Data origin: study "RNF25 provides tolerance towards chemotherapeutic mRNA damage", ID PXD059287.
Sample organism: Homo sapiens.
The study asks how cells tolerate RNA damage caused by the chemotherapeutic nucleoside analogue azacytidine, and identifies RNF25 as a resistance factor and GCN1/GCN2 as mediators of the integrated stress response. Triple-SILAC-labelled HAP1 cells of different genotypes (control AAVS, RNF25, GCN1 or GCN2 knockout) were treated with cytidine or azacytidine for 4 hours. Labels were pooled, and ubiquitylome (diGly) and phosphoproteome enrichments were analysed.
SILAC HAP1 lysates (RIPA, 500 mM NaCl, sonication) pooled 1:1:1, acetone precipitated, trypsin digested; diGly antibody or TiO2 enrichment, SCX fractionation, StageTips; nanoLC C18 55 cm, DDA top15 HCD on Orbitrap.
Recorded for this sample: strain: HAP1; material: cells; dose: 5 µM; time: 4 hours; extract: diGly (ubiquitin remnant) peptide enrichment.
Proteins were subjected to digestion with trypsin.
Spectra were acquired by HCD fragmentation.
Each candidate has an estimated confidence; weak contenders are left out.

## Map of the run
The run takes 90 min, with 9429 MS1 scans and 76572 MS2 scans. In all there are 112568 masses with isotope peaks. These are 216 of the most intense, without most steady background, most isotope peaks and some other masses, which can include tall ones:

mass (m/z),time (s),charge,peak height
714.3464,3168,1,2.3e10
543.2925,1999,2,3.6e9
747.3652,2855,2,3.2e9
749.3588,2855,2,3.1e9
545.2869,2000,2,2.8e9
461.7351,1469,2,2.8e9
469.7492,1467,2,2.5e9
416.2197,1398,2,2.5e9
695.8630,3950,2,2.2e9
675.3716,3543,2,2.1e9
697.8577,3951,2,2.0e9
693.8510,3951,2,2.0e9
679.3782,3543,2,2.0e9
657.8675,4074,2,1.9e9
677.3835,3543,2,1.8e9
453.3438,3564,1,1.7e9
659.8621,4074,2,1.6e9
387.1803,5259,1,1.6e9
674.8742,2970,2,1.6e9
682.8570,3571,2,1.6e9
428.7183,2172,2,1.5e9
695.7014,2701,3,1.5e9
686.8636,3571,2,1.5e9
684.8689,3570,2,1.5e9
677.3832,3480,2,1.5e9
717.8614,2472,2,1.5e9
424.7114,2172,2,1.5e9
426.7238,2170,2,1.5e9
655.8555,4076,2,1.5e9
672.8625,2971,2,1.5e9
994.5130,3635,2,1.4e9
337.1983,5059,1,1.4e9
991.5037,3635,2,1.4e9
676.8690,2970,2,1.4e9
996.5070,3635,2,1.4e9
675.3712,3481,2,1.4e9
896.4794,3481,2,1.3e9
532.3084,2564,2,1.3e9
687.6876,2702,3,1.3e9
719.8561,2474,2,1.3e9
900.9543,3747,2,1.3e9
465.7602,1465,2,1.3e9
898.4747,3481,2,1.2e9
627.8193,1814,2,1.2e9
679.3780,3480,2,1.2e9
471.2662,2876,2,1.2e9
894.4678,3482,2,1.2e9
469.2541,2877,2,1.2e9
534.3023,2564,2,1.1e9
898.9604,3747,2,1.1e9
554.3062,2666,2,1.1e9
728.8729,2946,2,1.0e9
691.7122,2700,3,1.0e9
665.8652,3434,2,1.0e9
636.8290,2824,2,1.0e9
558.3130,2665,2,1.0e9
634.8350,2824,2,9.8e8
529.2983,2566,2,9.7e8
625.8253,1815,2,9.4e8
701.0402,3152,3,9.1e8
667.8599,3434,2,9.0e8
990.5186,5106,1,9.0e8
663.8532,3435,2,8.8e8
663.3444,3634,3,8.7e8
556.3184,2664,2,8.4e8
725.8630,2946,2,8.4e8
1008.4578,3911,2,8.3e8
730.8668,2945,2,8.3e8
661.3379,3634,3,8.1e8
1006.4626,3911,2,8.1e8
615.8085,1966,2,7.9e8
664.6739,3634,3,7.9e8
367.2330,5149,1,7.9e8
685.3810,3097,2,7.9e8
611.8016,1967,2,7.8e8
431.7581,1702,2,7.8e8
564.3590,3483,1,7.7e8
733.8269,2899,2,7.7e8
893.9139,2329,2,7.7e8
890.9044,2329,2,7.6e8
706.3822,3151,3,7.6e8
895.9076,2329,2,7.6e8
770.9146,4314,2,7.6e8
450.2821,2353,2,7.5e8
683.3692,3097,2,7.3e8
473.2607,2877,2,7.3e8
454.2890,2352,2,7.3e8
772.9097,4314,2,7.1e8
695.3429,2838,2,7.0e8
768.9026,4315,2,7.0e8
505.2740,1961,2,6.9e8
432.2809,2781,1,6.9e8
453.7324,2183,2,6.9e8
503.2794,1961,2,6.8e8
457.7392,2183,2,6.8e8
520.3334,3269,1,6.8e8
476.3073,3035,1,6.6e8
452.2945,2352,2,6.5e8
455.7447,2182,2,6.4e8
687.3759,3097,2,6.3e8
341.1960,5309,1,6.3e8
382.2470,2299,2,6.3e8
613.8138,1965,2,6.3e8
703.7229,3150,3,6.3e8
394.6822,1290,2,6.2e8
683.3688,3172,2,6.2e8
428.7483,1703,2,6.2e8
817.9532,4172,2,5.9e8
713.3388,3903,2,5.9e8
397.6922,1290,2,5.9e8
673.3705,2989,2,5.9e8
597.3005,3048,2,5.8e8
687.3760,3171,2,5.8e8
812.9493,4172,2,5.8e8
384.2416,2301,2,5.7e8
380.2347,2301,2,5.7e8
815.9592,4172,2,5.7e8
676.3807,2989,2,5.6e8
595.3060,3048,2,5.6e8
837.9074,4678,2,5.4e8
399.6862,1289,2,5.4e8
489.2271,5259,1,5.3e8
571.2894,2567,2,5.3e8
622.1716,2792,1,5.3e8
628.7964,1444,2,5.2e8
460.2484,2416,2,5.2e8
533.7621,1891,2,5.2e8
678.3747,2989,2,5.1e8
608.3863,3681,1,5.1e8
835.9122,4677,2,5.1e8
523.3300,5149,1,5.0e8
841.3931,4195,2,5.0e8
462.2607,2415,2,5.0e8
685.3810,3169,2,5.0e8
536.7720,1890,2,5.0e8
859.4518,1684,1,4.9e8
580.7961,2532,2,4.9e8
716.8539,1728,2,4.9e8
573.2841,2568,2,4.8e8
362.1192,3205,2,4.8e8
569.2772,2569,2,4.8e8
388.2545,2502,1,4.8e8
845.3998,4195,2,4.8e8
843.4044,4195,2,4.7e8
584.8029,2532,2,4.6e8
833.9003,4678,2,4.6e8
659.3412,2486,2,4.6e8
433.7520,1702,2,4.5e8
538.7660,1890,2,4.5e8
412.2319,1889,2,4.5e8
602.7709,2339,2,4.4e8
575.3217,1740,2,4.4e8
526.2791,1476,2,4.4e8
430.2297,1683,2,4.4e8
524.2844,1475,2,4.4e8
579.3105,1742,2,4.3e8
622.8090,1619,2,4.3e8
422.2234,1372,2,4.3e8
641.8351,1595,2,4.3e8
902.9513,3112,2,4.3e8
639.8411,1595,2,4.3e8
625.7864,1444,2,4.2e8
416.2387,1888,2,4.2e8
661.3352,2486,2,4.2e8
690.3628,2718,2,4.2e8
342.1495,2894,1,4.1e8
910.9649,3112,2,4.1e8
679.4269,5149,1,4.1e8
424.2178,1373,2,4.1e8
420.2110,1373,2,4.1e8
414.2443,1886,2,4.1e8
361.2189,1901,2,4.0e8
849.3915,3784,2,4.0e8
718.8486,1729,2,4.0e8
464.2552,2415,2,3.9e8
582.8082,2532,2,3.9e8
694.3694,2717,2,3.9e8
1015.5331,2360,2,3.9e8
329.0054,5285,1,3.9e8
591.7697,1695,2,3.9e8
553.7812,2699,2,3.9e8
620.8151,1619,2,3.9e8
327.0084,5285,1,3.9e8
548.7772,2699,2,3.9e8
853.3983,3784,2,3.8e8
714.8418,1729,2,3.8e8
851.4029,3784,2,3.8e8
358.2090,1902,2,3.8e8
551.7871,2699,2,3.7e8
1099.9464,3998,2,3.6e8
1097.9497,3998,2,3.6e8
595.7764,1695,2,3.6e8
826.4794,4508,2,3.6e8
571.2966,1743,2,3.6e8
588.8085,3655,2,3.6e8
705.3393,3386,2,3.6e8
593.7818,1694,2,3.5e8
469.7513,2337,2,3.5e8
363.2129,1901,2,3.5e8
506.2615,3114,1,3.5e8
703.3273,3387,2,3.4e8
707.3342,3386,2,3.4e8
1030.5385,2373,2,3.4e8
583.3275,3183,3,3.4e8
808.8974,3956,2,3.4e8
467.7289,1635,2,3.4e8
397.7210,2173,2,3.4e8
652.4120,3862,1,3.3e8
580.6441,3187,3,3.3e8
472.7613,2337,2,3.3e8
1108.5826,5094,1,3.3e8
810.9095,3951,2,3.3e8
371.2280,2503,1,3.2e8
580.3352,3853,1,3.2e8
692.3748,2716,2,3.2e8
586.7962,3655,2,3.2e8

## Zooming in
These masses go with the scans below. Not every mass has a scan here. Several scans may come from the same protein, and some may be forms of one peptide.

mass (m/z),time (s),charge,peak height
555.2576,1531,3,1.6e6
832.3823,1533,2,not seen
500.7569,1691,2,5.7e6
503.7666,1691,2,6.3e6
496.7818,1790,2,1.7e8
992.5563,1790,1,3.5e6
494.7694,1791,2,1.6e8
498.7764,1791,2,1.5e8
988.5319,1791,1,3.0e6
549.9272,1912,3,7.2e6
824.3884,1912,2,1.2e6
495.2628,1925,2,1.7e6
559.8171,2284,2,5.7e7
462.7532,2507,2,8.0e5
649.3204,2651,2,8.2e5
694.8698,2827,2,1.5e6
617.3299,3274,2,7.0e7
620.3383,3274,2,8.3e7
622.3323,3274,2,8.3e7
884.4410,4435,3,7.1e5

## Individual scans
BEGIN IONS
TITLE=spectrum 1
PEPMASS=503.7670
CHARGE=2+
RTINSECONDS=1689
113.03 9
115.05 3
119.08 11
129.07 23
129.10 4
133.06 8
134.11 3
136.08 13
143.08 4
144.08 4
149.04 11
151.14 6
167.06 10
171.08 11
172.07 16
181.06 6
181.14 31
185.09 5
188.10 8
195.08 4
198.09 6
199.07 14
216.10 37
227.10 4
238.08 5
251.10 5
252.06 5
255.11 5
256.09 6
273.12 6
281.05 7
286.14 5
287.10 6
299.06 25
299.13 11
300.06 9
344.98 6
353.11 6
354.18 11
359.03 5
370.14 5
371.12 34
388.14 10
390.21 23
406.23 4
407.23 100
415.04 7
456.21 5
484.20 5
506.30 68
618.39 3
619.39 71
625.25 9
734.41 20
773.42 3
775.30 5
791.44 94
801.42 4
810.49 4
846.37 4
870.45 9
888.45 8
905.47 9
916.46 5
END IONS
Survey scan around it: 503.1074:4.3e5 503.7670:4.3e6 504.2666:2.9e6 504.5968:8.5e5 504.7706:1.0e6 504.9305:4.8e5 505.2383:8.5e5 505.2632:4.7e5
Interpretation: TNGDIVPER(+6) (prob. 99%)
Source protein: RNA exonuclease 4 (REXO4, Q9GZR2)
What each peak is: 144.08 is NG-CO internal | 172.07 is NG internal | 181.14 is y1 | 188.10 is a2 | 198.09 is b2-H2O | 199.07 is b2-NH3 | 216.10 is b2 | 227.10 is PE internal | 255.11 is b3-H2O | 256.09 is b3-NH3 | 273.12 is b3 | 286.14 is GDI internal | 287.10 is NGD internal | 370.14 is b4-H2O | 371.12 is b4-NH3 | 388.14 is b4 | 390.21 is y3-NH3 | 407.23 is y3 | 484.20 is b5-NH3 | 506.30 is y4 | 619.39 is y5 | 734.41 is y6 | 773.42 is y7-H2O | 791.44 is y7 | 888.45 is y8-NH3 | 905.47 is y8

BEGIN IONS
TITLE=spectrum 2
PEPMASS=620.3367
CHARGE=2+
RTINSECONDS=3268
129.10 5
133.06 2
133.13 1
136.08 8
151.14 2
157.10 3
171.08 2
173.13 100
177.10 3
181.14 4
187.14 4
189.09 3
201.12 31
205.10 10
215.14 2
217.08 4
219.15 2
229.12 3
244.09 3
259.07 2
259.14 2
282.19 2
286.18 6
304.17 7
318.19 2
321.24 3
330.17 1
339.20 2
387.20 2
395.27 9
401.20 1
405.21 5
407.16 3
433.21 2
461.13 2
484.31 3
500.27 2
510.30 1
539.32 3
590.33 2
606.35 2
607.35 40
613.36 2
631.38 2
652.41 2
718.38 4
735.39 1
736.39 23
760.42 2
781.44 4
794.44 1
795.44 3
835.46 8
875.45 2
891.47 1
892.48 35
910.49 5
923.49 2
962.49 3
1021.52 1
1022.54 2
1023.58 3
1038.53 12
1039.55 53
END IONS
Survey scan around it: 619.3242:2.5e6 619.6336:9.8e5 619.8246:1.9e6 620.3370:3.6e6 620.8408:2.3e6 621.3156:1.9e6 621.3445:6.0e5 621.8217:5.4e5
Interpretation: TVFGVEPDLTR(+6) (prob. 99%)
Source protein: Cytosolic non-specific dipeptidase (CNDP2, Q96KP4)
What each peak is: 129.10 is GV-CO internal | 157.10 is GV internal | 173.13 is a2 | 177.10 is FG-CO internal | 181.14 is y1 | 187.14 is LT-CO internal | 201.12 is b2 | 205.10 is FG internal | 215.14 is LT internal | 229.12 is VE internal | 282.19 is y2 | 304.17 is VFG internal | 387.20 is b4-H2O | 395.27 is y3 | 405.21 is b4 | 433.21 is FGVE internal | 510.30 is y4 | 590.33 is y5-NH3 | 607.35 is y5 | 718.38 is y6-H2O | 736.39 is y6 | 835.46 is y7 | 875.45 is y8-NH3 | 892.48 is y8 | 1022.54 is y9-NH3 | 1039.55 is y9

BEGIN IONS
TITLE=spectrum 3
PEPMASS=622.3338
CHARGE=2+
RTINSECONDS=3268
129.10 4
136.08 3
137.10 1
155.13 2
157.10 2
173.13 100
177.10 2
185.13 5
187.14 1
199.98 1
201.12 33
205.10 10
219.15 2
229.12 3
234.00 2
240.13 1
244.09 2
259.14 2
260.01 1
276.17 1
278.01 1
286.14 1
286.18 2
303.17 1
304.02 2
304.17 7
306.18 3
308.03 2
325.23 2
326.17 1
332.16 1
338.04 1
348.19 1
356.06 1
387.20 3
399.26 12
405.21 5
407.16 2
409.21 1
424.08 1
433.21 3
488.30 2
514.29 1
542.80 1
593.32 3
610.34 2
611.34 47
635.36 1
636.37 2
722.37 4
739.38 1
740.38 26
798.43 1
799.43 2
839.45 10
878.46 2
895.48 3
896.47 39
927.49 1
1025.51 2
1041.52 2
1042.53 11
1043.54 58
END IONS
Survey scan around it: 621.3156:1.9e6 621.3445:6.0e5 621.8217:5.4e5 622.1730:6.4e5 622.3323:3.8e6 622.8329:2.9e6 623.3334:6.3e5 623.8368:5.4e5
Relative to scan 2, the neutral mass is about 3.99 Da heavier. Recurring here: scan 2's b2 and b4. Moved by the same mass: scan 2's y1 to 185.13, y2 to 286.18, y3 to 399.26, y4 to 514.29, y5 to 611.34.
Interpretation: TVFGVEPDLTR(+10) (prob. 99%)
Source protein: Cytosolic non-specific dipeptidase (CNDP2, Q96KP4)
What each peak is: 129.10 is GV-CO internal | 157.10 is GV internal | 173.13 is a2 | 177.10 is FG-CO internal | 185.13 is y1 | 201.12 is b2 | 205.10 is FG internal | 229.12 is VE internal | 286.14 is GVE internal | 286.18 is y2 | 304.17 is VFG internal | 306.18 is y5²⁺ | 326.17 is VEP internal | 348.19 is b3 | 387.20 is b4-H2O | 399.26 is y3 | 405.21 is b4 | 433.21 is FGVE internal | 514.29 is y4 | 611.34 is y5 | 722.37 is y6-H2O | 740.38 is y6 | 839.45 is y7 | 878.46 is y8-H2O | 896.47 is y8 | 1041.52 is b10-H2O | 1043.54 is y9

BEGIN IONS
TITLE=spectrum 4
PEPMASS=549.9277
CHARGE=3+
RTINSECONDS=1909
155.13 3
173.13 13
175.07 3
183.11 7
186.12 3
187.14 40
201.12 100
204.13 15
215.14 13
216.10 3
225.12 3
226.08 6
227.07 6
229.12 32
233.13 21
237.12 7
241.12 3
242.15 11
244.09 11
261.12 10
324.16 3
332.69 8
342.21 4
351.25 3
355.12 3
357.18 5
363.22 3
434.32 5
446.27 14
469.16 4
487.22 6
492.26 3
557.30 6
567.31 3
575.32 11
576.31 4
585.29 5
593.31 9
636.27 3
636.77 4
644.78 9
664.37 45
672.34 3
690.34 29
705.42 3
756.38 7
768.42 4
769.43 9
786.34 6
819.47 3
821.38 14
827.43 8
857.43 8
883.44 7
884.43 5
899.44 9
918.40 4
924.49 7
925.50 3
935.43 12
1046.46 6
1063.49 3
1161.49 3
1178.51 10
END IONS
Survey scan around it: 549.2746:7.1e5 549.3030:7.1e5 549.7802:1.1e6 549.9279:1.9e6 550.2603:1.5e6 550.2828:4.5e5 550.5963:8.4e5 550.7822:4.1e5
Interpretation: DLIQDQNMDEK(gg)GK (prob. 99%)
Source protein: Pinin (PNN, Q9H307)
What each peak is: 186.12 is y2-H2O | 201.12 is a2 | 204.13 is y2 | 216.10 is QD-CO internal | 229.12 is b2 | 242.15 is IQ internal | 244.09 is QD internal | 357.18 is IQD internal | 446.27 is y3 | 487.22 is DEK(gg) internal | 557.30 is y4-H2O | 575.32 is y4 | 585.29 is b5 | 644.78 is y10-H2O²⁺ | 672.34 is y5-H2O | 690.34 is y5 | 821.38 is y6 | 918.40 is y7-NH3 | 935.43 is y7 | 1046.46 is y8-NH3 | 1063.49 is y8 | 1161.49 is y9-NH3 | 1178.51 is y9

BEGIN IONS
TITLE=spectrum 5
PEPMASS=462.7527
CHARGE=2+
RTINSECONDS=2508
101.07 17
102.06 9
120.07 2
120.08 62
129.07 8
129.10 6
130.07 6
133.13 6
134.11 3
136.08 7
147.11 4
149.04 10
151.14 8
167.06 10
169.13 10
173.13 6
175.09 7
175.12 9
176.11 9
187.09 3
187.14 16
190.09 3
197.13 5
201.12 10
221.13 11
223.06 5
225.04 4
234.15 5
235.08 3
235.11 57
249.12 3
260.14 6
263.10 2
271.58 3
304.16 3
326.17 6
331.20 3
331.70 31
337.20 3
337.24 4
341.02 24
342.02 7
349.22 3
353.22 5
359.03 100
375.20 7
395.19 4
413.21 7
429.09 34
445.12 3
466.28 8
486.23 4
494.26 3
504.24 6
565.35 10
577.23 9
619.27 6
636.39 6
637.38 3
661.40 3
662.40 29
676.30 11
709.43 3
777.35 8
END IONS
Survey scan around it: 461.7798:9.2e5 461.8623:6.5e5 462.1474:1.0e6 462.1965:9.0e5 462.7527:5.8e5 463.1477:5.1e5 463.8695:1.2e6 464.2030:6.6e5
Interpretation: DFPVESVK(+4) (prob. 99%)
Source protein: Pinin (PNN, Q9H307)
What each peak is: 102.06 is immonium E | 120.08 is immonium F | 133.13 is y1-H2O | 134.11 is y1-NH3 | 151.14 is y1 | 235.11 is a2 | 263.10 is b2 | 326.17 is PVE internal | 331.70 is y6²⁺ | 337.24 is y3 | 413.21 is PVES internal | 466.28 is y4 | 565.35 is y5 | 662.40 is y6

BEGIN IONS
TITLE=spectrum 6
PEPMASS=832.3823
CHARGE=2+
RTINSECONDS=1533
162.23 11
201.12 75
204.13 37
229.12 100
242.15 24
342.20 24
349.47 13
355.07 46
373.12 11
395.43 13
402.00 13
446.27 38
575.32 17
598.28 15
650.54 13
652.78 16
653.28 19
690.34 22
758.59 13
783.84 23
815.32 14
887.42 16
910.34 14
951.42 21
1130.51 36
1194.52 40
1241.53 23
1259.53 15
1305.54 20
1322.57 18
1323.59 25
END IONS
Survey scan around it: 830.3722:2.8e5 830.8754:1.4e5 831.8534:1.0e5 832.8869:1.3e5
Compared with scan 4, this peptide measures about 15.99 Da heavier. Shared peaks include scan 4's b2, y2, y3, y4 and y5. Shifted by that mass: that scan's y7 to 951.42.
Interpretation: DLIQDQNM(ox)DEK(gg)GK (prob. 99%)
Source protein: Pinin (PNN, Q9H307)
What each peak is: 201.12 is a2 | 204.13 is y2 | 229.12 is b2 | 242.15 is IQ internal | 342.20 is b3 | 446.27 is y3 | 575.32 is y4 | 652.78 is y10-H2O²⁺ | 653.28 is y10-H2O²⁺ M+1 | 690.34 is y5 | 951.42 is y7 | 1130.51 is y9-CH4SO | 1305.54 is y10-NH3 | 1322.57 is y10

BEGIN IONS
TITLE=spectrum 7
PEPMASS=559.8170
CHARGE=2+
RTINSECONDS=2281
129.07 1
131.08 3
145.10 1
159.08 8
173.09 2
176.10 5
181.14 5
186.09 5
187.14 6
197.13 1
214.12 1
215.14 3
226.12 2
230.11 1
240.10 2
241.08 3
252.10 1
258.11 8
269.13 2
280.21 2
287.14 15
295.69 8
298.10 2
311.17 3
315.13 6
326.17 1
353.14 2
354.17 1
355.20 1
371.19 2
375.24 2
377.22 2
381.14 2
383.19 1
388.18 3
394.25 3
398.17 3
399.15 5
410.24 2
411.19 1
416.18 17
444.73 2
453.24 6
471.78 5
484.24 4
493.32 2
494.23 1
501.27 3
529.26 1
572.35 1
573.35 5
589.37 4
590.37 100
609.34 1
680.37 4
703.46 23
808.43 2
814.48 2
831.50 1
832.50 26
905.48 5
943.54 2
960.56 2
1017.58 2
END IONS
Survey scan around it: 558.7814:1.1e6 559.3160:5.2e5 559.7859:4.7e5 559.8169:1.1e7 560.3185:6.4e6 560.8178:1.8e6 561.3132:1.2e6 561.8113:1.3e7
Interpretation: TGQEIPVNVR(+6) (prob. 99%)
Source protein: Cytosolic non-specific dipeptidase (CNDP2, Q96KP4)
What each peak is: 131.08 is a2 | 159.08 is b2 | 181.14 is y1 | 186.09 is GQ internal | 197.13 is PV internal | 214.12 is VN internal | 230.11 is QE-CO internal | 240.10 is QE-H2O internal | 258.11 is QE internal | 269.13 is b3-H2O | 280.21 is y2 | 287.14 is b3 | 295.69 is y5²⁺ | 311.17 is PVN internal | 315.13 is GQE internal | 371.19 is QEI internal | 377.22 is y3-NH3 | 388.18 is a4 | 394.25 is y3 | 398.17 is b4-H2O | 399.15 is b4-NH3 | 410.24 is PVNV internal | 416.18 is b4 | 471.78 is y8-H2O²⁺ | 493.32 is y4 | 501.27 is a5 | 529.26 is b5 | 573.35 is y5-NH3 | 590.37 is y5 | 703.46 is y6 | 814.48 is y7-H2O | 832.50 is y7 | 960.56 is y8 | 1017.58 is y9

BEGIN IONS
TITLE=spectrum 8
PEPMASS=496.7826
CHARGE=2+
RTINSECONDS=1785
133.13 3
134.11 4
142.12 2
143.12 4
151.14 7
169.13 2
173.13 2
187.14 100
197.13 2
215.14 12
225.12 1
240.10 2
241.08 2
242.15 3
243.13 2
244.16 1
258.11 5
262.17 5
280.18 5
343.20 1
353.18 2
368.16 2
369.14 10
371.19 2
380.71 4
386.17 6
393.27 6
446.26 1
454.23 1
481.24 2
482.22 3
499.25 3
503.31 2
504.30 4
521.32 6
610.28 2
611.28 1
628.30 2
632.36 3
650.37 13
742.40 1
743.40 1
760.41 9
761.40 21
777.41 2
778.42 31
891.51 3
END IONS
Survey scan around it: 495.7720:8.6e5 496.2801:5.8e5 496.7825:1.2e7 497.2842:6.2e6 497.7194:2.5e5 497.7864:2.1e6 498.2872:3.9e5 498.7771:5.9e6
Interpretation: TLQEQLEK(+4) (prob. 99%)
Source protein: Pinin (PNN, Q9H307)
What each peak is: 133.13 is y1-H2O | 134.11 is y1-NH3 | 151.14 is y1 | 187.14 is a2 | 197.13 is b2-H2O | 215.14 is b2 | 240.10 is QE-H2O internal | 242.15 is LQ internal | 258.11 is QE internal | 262.17 is y2-H2O | 280.18 is y2 | 343.20 is b3 | 353.18 is LQE-H2O internal | 368.16 is QEQ-H2O internal | 371.19 is LQE internal | 380.71 is y6-H2O²⁺ | 386.17 is QEQ internal | 393.27 is y3 | 446.26 is y7²⁺ | 454.23 is b4-H2O | 499.25 is LQEQ internal | 503.31 is y4-H2O | 504.30 is y4-NH3 | 521.32 is y4 | 632.36 is y5-H2O | 650.37 is y5 | 760.41 is y6-H2O | 761.40 is y6-NH3 | 778.42 is y6 | 891.51 is y7

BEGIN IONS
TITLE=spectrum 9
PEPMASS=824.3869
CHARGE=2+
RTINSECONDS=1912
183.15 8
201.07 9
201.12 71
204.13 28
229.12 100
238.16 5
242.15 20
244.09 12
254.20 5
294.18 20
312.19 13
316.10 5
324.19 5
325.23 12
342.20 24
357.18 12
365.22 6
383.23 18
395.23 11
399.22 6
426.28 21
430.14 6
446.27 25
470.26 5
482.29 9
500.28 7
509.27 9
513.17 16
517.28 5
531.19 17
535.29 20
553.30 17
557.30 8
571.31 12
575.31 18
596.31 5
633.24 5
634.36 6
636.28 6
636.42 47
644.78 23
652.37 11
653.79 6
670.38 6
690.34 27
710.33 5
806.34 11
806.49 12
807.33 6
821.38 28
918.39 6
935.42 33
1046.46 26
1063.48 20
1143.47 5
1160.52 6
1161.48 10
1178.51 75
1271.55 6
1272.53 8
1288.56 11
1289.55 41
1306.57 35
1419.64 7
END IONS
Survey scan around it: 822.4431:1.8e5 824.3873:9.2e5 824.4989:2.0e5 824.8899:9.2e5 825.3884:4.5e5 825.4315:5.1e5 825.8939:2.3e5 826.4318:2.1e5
Same neutral mass as scan 4, in a different charge state and at about the same time. Shared peaks include scan 4's y2, y3, y4, y5, y6, y7, y8 and y9.
Interpretation: DLIQDQNMDEK(gg)GK (prob. 98%)
Source protein: Pinin (PNN, Q9H307)
What each peak is: 201.12 is a2 | 204.13 is y2 | 229.12 is b2 | 242.15 is IQ internal | 244.09 is QD internal | 324.19 is b3-H2O | 342.20 is b3 | 357.18 is IQD internal | 446.27 is y3 | 470.26 is b4 | 557.30 is y4-H2O | 575.31 is y4 | 644.78 is y10-H2O²⁺ | 653.79 is y10²⁺ | 690.34 is y5 | 710.33 is y11²⁺ | 821.38 is y6 | 918.39 is y7-NH3 | 935.42 is y7 | 1046.46 is y8-NH3 | 1063.48 is y8 | 1161.48 is y9-NH3 | 1178.51 is y9 | 1288.56 is y10-H2O | 1289.55 is y10-NH3 | 1306.57 is y10 | 1419.64 is y11

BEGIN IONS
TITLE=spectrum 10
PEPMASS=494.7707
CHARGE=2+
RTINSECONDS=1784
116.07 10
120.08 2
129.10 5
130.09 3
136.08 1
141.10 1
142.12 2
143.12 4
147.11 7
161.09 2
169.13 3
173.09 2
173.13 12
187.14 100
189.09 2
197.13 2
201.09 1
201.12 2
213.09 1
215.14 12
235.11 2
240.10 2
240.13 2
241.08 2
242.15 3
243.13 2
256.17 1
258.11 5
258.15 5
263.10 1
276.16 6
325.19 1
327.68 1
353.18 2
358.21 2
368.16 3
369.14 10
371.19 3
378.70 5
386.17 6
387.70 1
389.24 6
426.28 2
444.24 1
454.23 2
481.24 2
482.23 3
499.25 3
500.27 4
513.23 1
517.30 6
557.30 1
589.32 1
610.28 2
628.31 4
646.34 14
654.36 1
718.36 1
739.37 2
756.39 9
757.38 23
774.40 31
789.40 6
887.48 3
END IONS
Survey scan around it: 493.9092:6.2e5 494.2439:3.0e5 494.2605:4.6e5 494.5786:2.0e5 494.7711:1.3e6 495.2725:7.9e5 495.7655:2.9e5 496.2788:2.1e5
Compared with scan 8, this peptide measures about 4.02 Da lighter. Recurring here: scan 8's b2. Moved by the same mass: scan 8's y1 to 147.11, y2 to 276.16, y3 to 389.24, y4 to 517.30, y5 to 646.34.
Interpretation: TLQEQLEK (prob. 99%)
Source protein: Pinin (PNN, Q9H307)
What each peak is: 129.10 is y1-H2O | 130.09 is y1-NH3 | 147.11 is y1 | 187.14 is a2 | 197.13 is b2-H2O | 215.14 is b2 | 242.15 is LQ internal | 243.13 is LE internal | 258.11 is QE internal | 258.15 is y2-H2O | 276.16 is y2 | 325.19 is b3-H2O | 353.18 is LQE-H2O internal | 368.16 is QEQ-H2O internal | 371.19 is LQE internal | 378.70 is y6-H2O²⁺ | 386.17 is QEQ internal | 387.70 is y6²⁺ | 389.24 is y3 | 444.24 is y7²⁺ | 454.23 is b4-H2O | 499.25 is LQEQ internal | 500.27 is y4-NH3 | 517.30 is y4 | 646.34 is y5 | 756.39 is y6-H2O | 757.38 is y6-NH3 | 774.40 is y6 | 887.48 is y7

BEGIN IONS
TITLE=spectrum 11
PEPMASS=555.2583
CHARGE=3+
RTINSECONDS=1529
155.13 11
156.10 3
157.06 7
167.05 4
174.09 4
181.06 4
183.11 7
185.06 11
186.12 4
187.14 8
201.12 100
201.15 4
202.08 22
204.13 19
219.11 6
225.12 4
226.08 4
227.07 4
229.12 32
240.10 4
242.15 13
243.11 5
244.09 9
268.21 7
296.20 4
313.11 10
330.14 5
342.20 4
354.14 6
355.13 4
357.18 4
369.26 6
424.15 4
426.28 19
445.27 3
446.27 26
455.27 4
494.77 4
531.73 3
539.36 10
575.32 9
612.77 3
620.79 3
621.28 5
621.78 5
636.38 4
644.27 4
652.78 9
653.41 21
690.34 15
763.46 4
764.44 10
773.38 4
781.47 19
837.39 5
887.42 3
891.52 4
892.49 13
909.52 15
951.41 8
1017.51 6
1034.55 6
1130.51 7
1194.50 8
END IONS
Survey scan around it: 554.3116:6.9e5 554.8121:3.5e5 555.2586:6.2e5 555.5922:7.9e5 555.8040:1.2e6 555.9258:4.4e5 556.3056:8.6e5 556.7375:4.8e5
Same neutral mass as scan 6, at another charge and at about the same time. The peaks in common include scan 6's b2, b3, y2, y3, y4, y5 and y7.
Interpretation: DLIQDQNM(ox)DEK(gg)GK (prob. 99%)
Source protein: Pinin (PNN, Q9H307)
What each peak is: 186.12 is y2-H2O | 201.12 is a2 | 204.13 is y2 | 229.12 is b2 | 342.20 is b3 | 357.18 is IQD internal | 446.27 is y3 | 531.73 is y8-NH3²⁺ | 575.32 is y4 | 652.78 is y10-H2O²⁺ | 690.34 is y5 | 773.38 is y6-CH4SO | 837.39 is y6 | 887.42 is y7-CH4SO | 951.41 is y7 | 1130.51 is y9-CH4SO | 1194.50 is y9

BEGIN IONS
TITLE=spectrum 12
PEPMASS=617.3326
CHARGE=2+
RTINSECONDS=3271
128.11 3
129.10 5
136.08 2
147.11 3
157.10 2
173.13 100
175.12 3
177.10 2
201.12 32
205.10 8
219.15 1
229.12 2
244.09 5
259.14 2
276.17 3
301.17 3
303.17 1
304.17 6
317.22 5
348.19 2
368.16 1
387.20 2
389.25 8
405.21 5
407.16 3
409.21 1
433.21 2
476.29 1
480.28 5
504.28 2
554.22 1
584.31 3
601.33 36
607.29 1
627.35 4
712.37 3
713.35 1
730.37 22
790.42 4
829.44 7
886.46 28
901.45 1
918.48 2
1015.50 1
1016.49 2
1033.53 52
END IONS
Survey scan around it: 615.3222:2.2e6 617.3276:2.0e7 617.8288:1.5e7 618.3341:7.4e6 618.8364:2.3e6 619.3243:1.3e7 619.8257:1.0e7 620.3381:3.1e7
Against scan 2, the neutral mass is about 6.01 Da lighter. The peaks in common include scan 2's b2 and b4. Shifted by that mass: that scan's y5 to 601.33, y7 to 829.44, y8 to 886.46, y9 to 1033.53.
Interpretation: TVFGVEPDLTR (prob. 90%)
Source protein: Cytosolic non-specific dipeptidase (CNDP2, Q96KP4)
What each peak is: 129.10 is GV-CO internal | 157.10 is GV internal | 173.13 is a2 | 175.12 is y1 | 177.10 is FG-CO internal | 201.12 is b2 | 205.10 is FG internal | 229.12 is VE internal | 259.14 is y2-NH3 | 276.17 is y2 | 301.17 is y5²⁺ | 304.17 is VFG internal | 348.19 is b3 | 387.20 is b4-H2O | 389.25 is y3 | 405.21 is b4 | 433.21 is FGVE internal | 476.29 is a5 | 504.28 is b5 | 584.31 is y5-NH3 | 601.33 is y5 | 712.37 is b7-H2O | 730.37 is b7 | 829.44 is y7 | 886.46 is y8 | 1033.53 is y9

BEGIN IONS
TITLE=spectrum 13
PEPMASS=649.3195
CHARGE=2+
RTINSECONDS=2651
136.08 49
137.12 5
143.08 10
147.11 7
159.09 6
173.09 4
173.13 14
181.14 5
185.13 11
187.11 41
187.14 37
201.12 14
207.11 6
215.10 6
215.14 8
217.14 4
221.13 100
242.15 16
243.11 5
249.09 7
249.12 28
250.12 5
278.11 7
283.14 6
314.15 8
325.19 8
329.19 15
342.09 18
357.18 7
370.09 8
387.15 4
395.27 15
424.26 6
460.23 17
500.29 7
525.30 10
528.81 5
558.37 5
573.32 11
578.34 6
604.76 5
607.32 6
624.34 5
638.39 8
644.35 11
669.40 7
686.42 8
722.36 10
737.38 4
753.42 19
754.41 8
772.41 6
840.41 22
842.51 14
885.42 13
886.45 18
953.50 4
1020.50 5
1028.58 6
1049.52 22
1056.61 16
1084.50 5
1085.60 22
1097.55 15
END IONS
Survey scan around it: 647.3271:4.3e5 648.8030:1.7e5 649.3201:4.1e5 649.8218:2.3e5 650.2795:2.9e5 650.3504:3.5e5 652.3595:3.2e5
Interpretation: TFYNQAIMSSK(+8) (prob. 99%)
Source protein: Methylcrotonoyl-CoA carboxylase beta chain, mitochondrial (MCCC2, Q9HCC0)
What each peak is: 136.08 is immonium Y | 137.12 is y1-H2O | 221.13 is a2 | 249.12 is b2 | 314.15 is NQA internal | 329.19 is y3 | 460.23 is y4 | 573.32 is y5 | 644.35 is y6 | 754.41 is y7-H2O | 772.41 is y7 | 886.45 is y8 | 1049.52 is y9

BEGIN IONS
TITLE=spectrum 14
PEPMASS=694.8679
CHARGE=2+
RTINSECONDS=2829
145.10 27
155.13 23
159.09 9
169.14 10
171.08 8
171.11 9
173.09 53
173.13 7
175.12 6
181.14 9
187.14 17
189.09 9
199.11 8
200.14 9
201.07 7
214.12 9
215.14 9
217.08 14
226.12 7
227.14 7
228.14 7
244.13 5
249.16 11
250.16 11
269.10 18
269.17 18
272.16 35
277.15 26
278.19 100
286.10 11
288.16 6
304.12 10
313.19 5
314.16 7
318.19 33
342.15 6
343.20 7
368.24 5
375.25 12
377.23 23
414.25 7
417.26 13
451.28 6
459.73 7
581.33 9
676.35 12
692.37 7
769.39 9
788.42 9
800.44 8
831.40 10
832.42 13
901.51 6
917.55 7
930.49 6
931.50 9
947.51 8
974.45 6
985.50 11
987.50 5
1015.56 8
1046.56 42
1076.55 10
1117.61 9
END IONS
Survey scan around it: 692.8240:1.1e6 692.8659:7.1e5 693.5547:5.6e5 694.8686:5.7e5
Interpretation: LNR(+10)YNYIEGTK(+8) (prob. 40%) / something unlisted (prob. 60%)
Source protein: Cytosolic non-specific dipeptidase (CNDP2, Q96KP4), if the peptide is right
What each peak is: 155.13 is y1 | 200.14 is a2 | 228.14 is b2 | 832.42 is y7 | 930.49 is b7-NH3 | 947.51 is b7 | 1076.55 is b8

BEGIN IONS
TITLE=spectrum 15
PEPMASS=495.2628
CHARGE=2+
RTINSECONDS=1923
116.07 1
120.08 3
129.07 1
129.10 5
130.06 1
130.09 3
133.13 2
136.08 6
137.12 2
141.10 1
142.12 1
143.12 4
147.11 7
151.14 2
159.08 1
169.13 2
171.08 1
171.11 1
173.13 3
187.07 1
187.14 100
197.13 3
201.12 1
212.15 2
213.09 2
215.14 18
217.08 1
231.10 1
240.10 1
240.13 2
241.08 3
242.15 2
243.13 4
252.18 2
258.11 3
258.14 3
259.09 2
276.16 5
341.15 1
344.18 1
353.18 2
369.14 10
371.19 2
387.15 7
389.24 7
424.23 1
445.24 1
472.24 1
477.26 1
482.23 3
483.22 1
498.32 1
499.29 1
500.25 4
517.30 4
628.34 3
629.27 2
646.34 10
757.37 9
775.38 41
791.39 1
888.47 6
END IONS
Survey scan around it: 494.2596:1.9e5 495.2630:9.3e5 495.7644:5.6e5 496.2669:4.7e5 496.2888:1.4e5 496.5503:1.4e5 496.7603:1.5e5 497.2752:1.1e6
Against scan 10, the neutral mass is about 0.98 Da heavier. Shared peaks include that scan's b2, y1, y2, y3, y4 and y5. Shifted by that mass: that scan's y6 to 775.38, y7 to 888.47.
Interpretation: TLQ(deam)EQLEK (prob. 99%)
Source protein: Pinin (PNN, Q9H307)
What each peak is: 129.10 is y1-H2O | 130.09 is y1-NH3 | 147.11 is y1 | 187.14 is a2 | 197.13 is b2-H2O | 215.14 is b2 | 231.10 is Q(deam)E-CO internal | 240.10 is EQ-H2O internal | 241.08 is Q(deam)E-H2O internal | 242.15 is QL internal | 243.13 is LQ(deam) internal | 258.11 is EQ internal | 258.14 is y2-H2O | 259.09 is Q(deam)E internal | 276.16 is y2 | 344.18 is b3 | 353.18 is EQL-H2O internal | 369.14 is Q(deam)EQ-H2O internal | 371.19 is EQL internal | 387.15 is Q(deam)EQ internal | 389.24 is y3 | 499.29 is y4-H2O | 517.30 is y4 | 628.34 is y5-H2O | 646.34 is y5 | 757.37 is y6-H2O | 775.38 is y6 | 888.47 is y7

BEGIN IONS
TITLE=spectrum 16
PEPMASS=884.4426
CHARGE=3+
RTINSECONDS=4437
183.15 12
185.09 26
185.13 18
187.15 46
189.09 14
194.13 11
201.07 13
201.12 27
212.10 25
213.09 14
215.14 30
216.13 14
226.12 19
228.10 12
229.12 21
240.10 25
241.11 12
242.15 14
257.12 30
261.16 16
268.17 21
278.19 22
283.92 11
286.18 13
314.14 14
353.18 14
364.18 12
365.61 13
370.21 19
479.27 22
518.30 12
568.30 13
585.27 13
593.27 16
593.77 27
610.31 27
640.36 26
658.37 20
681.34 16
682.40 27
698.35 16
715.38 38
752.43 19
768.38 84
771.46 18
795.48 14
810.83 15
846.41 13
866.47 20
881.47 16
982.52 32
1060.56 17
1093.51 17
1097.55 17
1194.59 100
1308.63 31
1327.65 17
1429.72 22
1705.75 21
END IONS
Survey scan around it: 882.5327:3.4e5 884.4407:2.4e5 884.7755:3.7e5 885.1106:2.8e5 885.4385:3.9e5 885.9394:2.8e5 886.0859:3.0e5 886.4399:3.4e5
Interpretation: QQLPTFLQQMQNPDTLSAMSNPR(+6) (prob. 99%)
Source protein: Ubiquilin-1 (UBQLN1, Q9UMX0)
What each peak is: 185.09 is PD-CO internal | 187.15 is TL-CO internal | 201.12 is LS internal | 212.10 is NP internal | 213.09 is PD internal | 215.14 is TL internal | 240.10 is b2-NH3 | 242.15 is QL internal | 257.12 is b2 | 261.16 is y2-NH3 | 278.19 is y2 | 314.14 is PDT internal | 353.18 is b3-NH3 | 370.21 is b3 | 479.27 is y4 | 568.30 is b5 | 593.27 is y5-NH3 | 610.31 is y5 | 681.34 is y6 | 698.35 is b6-NH3 | 715.38 is b6 | 768.38 is y7 | 881.47 is y8 | 982.52 is y9 | 1097.55 is y10 | 1194.59 is y11 | 1308.63 is y12

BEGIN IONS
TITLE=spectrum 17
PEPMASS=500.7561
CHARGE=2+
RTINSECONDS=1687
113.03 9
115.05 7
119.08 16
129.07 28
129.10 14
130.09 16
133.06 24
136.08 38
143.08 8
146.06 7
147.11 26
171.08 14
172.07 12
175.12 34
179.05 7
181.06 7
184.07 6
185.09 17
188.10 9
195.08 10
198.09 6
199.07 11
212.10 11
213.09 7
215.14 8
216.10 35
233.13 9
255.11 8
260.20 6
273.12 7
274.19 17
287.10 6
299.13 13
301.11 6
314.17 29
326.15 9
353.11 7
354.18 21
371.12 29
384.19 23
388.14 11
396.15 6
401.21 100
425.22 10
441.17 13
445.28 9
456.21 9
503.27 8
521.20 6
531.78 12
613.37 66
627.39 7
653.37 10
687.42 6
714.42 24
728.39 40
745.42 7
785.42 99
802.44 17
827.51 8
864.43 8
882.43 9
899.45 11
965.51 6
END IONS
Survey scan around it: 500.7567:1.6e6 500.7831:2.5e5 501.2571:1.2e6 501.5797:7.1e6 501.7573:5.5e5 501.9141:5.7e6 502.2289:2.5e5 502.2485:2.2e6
Against scan 1, the neutral mass is about 6.02 Da lighter. Shared peaks include scan 1's b2, b3 and b4. Shifted by that mass: scan 1's y1 to 175.12, y3 to 401.21, y5 to 613.37, y6 to 728.39, y7 to 785.42.
Interpretation: TNGDIVPER (prob. 99%)
Source protein: RNA exonuclease 4 (REXO4, Q9GZR2)
What each peak is: 172.07 is NG internal | 175.12 is y1 | 188.10 is a2 | 198.09 is b2-H2O | 199.07 is b2-NH3 | 216.10 is b2 | 255.11 is b3-H2O | 273.12 is b3 | 287.10 is NGD internal | 371.12 is b4-NH3 | 384.19 is y3-NH3 | 388.14 is b4 | 401.21 is y3 | 613.37 is y5 | 728.39 is y6 | 785.42 is y7 | 882.43 is y8-NH3 | 899.45 is y8

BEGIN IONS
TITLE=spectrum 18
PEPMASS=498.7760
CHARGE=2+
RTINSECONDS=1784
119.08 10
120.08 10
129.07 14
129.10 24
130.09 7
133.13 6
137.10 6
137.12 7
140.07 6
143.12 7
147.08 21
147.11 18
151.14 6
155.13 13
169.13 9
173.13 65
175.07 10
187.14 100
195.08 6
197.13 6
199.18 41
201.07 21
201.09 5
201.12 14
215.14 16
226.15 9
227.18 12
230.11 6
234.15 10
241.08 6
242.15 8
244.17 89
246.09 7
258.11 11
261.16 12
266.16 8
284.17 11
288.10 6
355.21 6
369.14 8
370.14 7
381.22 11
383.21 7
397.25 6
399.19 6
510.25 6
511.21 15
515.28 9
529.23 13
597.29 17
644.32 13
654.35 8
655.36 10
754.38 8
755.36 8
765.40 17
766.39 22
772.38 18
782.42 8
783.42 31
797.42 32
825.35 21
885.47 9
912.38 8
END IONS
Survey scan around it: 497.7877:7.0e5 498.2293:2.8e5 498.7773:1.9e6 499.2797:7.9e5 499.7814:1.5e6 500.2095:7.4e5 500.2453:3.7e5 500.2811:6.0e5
Compared with scan 10, the neutral mass is about 8.01 Da heavier. The peaks in common include scan 10's b2. Moved by the same mass: that scan's y1 to 155.13, y2 to 284.17, y3 to 397.25, y5 to 654.35, y6 to 782.42.
Interpretation: TLQEQLEK(+8) (prob. 80%) / something unlisted (prob. 20%)
Source protein: Pinin (PNN, Q9H307), if the peptide is right
What each peak is: 137.12 is y1-H2O | 155.13 is y1 | 187.14 is a2 | 197.13 is b2-H2O | 215.14 is b2 | 266.16 is y2-H2O | 284.17 is y2 | 397.25 is y3 | 654.35 is y5 | 765.40 is y6-NH3 | 782.42 is y6

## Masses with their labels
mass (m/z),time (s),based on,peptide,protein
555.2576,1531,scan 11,DLIQDQNM(ox)DEK(gg)GK,PNN
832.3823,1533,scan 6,DLIQDQNM(ox)DEK(gg)GK,PNN
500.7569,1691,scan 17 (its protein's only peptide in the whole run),TNGDIVPER,REXO4 (rests on one peptide)
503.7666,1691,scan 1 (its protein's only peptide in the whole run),TNGDIVPER(+6),REXO4 (rests on one peptide)
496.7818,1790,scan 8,TLQEQLEK(+4),PNN
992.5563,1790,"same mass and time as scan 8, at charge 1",TLQEQLEK(+4),PNN
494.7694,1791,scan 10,TLQEQLEK,PNN
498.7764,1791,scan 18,TLQEQLEK(+8) (uncertain),"PNN, if the peptide is right"
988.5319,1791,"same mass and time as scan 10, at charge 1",TLQEQLEK,PNN
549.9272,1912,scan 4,DLIQDQNMDEK(gg)GK,PNN
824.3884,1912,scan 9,DLIQDQNMDEK(gg)GK,PNN
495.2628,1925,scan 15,TLQ(deam)EQLEK,PNN
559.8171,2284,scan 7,TGQEIPVNVR(+6),CNDP2
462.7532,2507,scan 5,DFPVESVK(+4),PNN
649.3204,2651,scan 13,TFYNQAIMSSK(+8),MCCC2
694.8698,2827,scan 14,LNR(+10)YNYIEGTK(+8) (only a guess),"CNDP2, if the peptide is right"
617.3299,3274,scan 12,TVFGVEPDLTR,CNDP2
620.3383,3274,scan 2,TVFGVEPDLTR(+6),CNDP2
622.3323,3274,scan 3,TVFGVEPDLTR(+10),CNDP2
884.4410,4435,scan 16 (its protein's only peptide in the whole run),QQLPTFLQQMQNPDTLSAMSNPR(+6),UBQLN1 (rests on one peptide)

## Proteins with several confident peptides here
- Scans 2, 3, 7 and 12: 2 peptides of Cytosolic non-specific dipeptidase (CNDP2, Q96KP4). These scans cover residues 150-159 and 403-413 of its 475 residues. Scan 14 may belong here too.
- Scans 4, 5, 6, 8, 9, 10, 11 and 15: 3 peptides of Pinin (PNN, Q9H307). These scans cover residues 7-14, 127-139 and 529-536 of its 717 residues. Scan 18 may belong here too.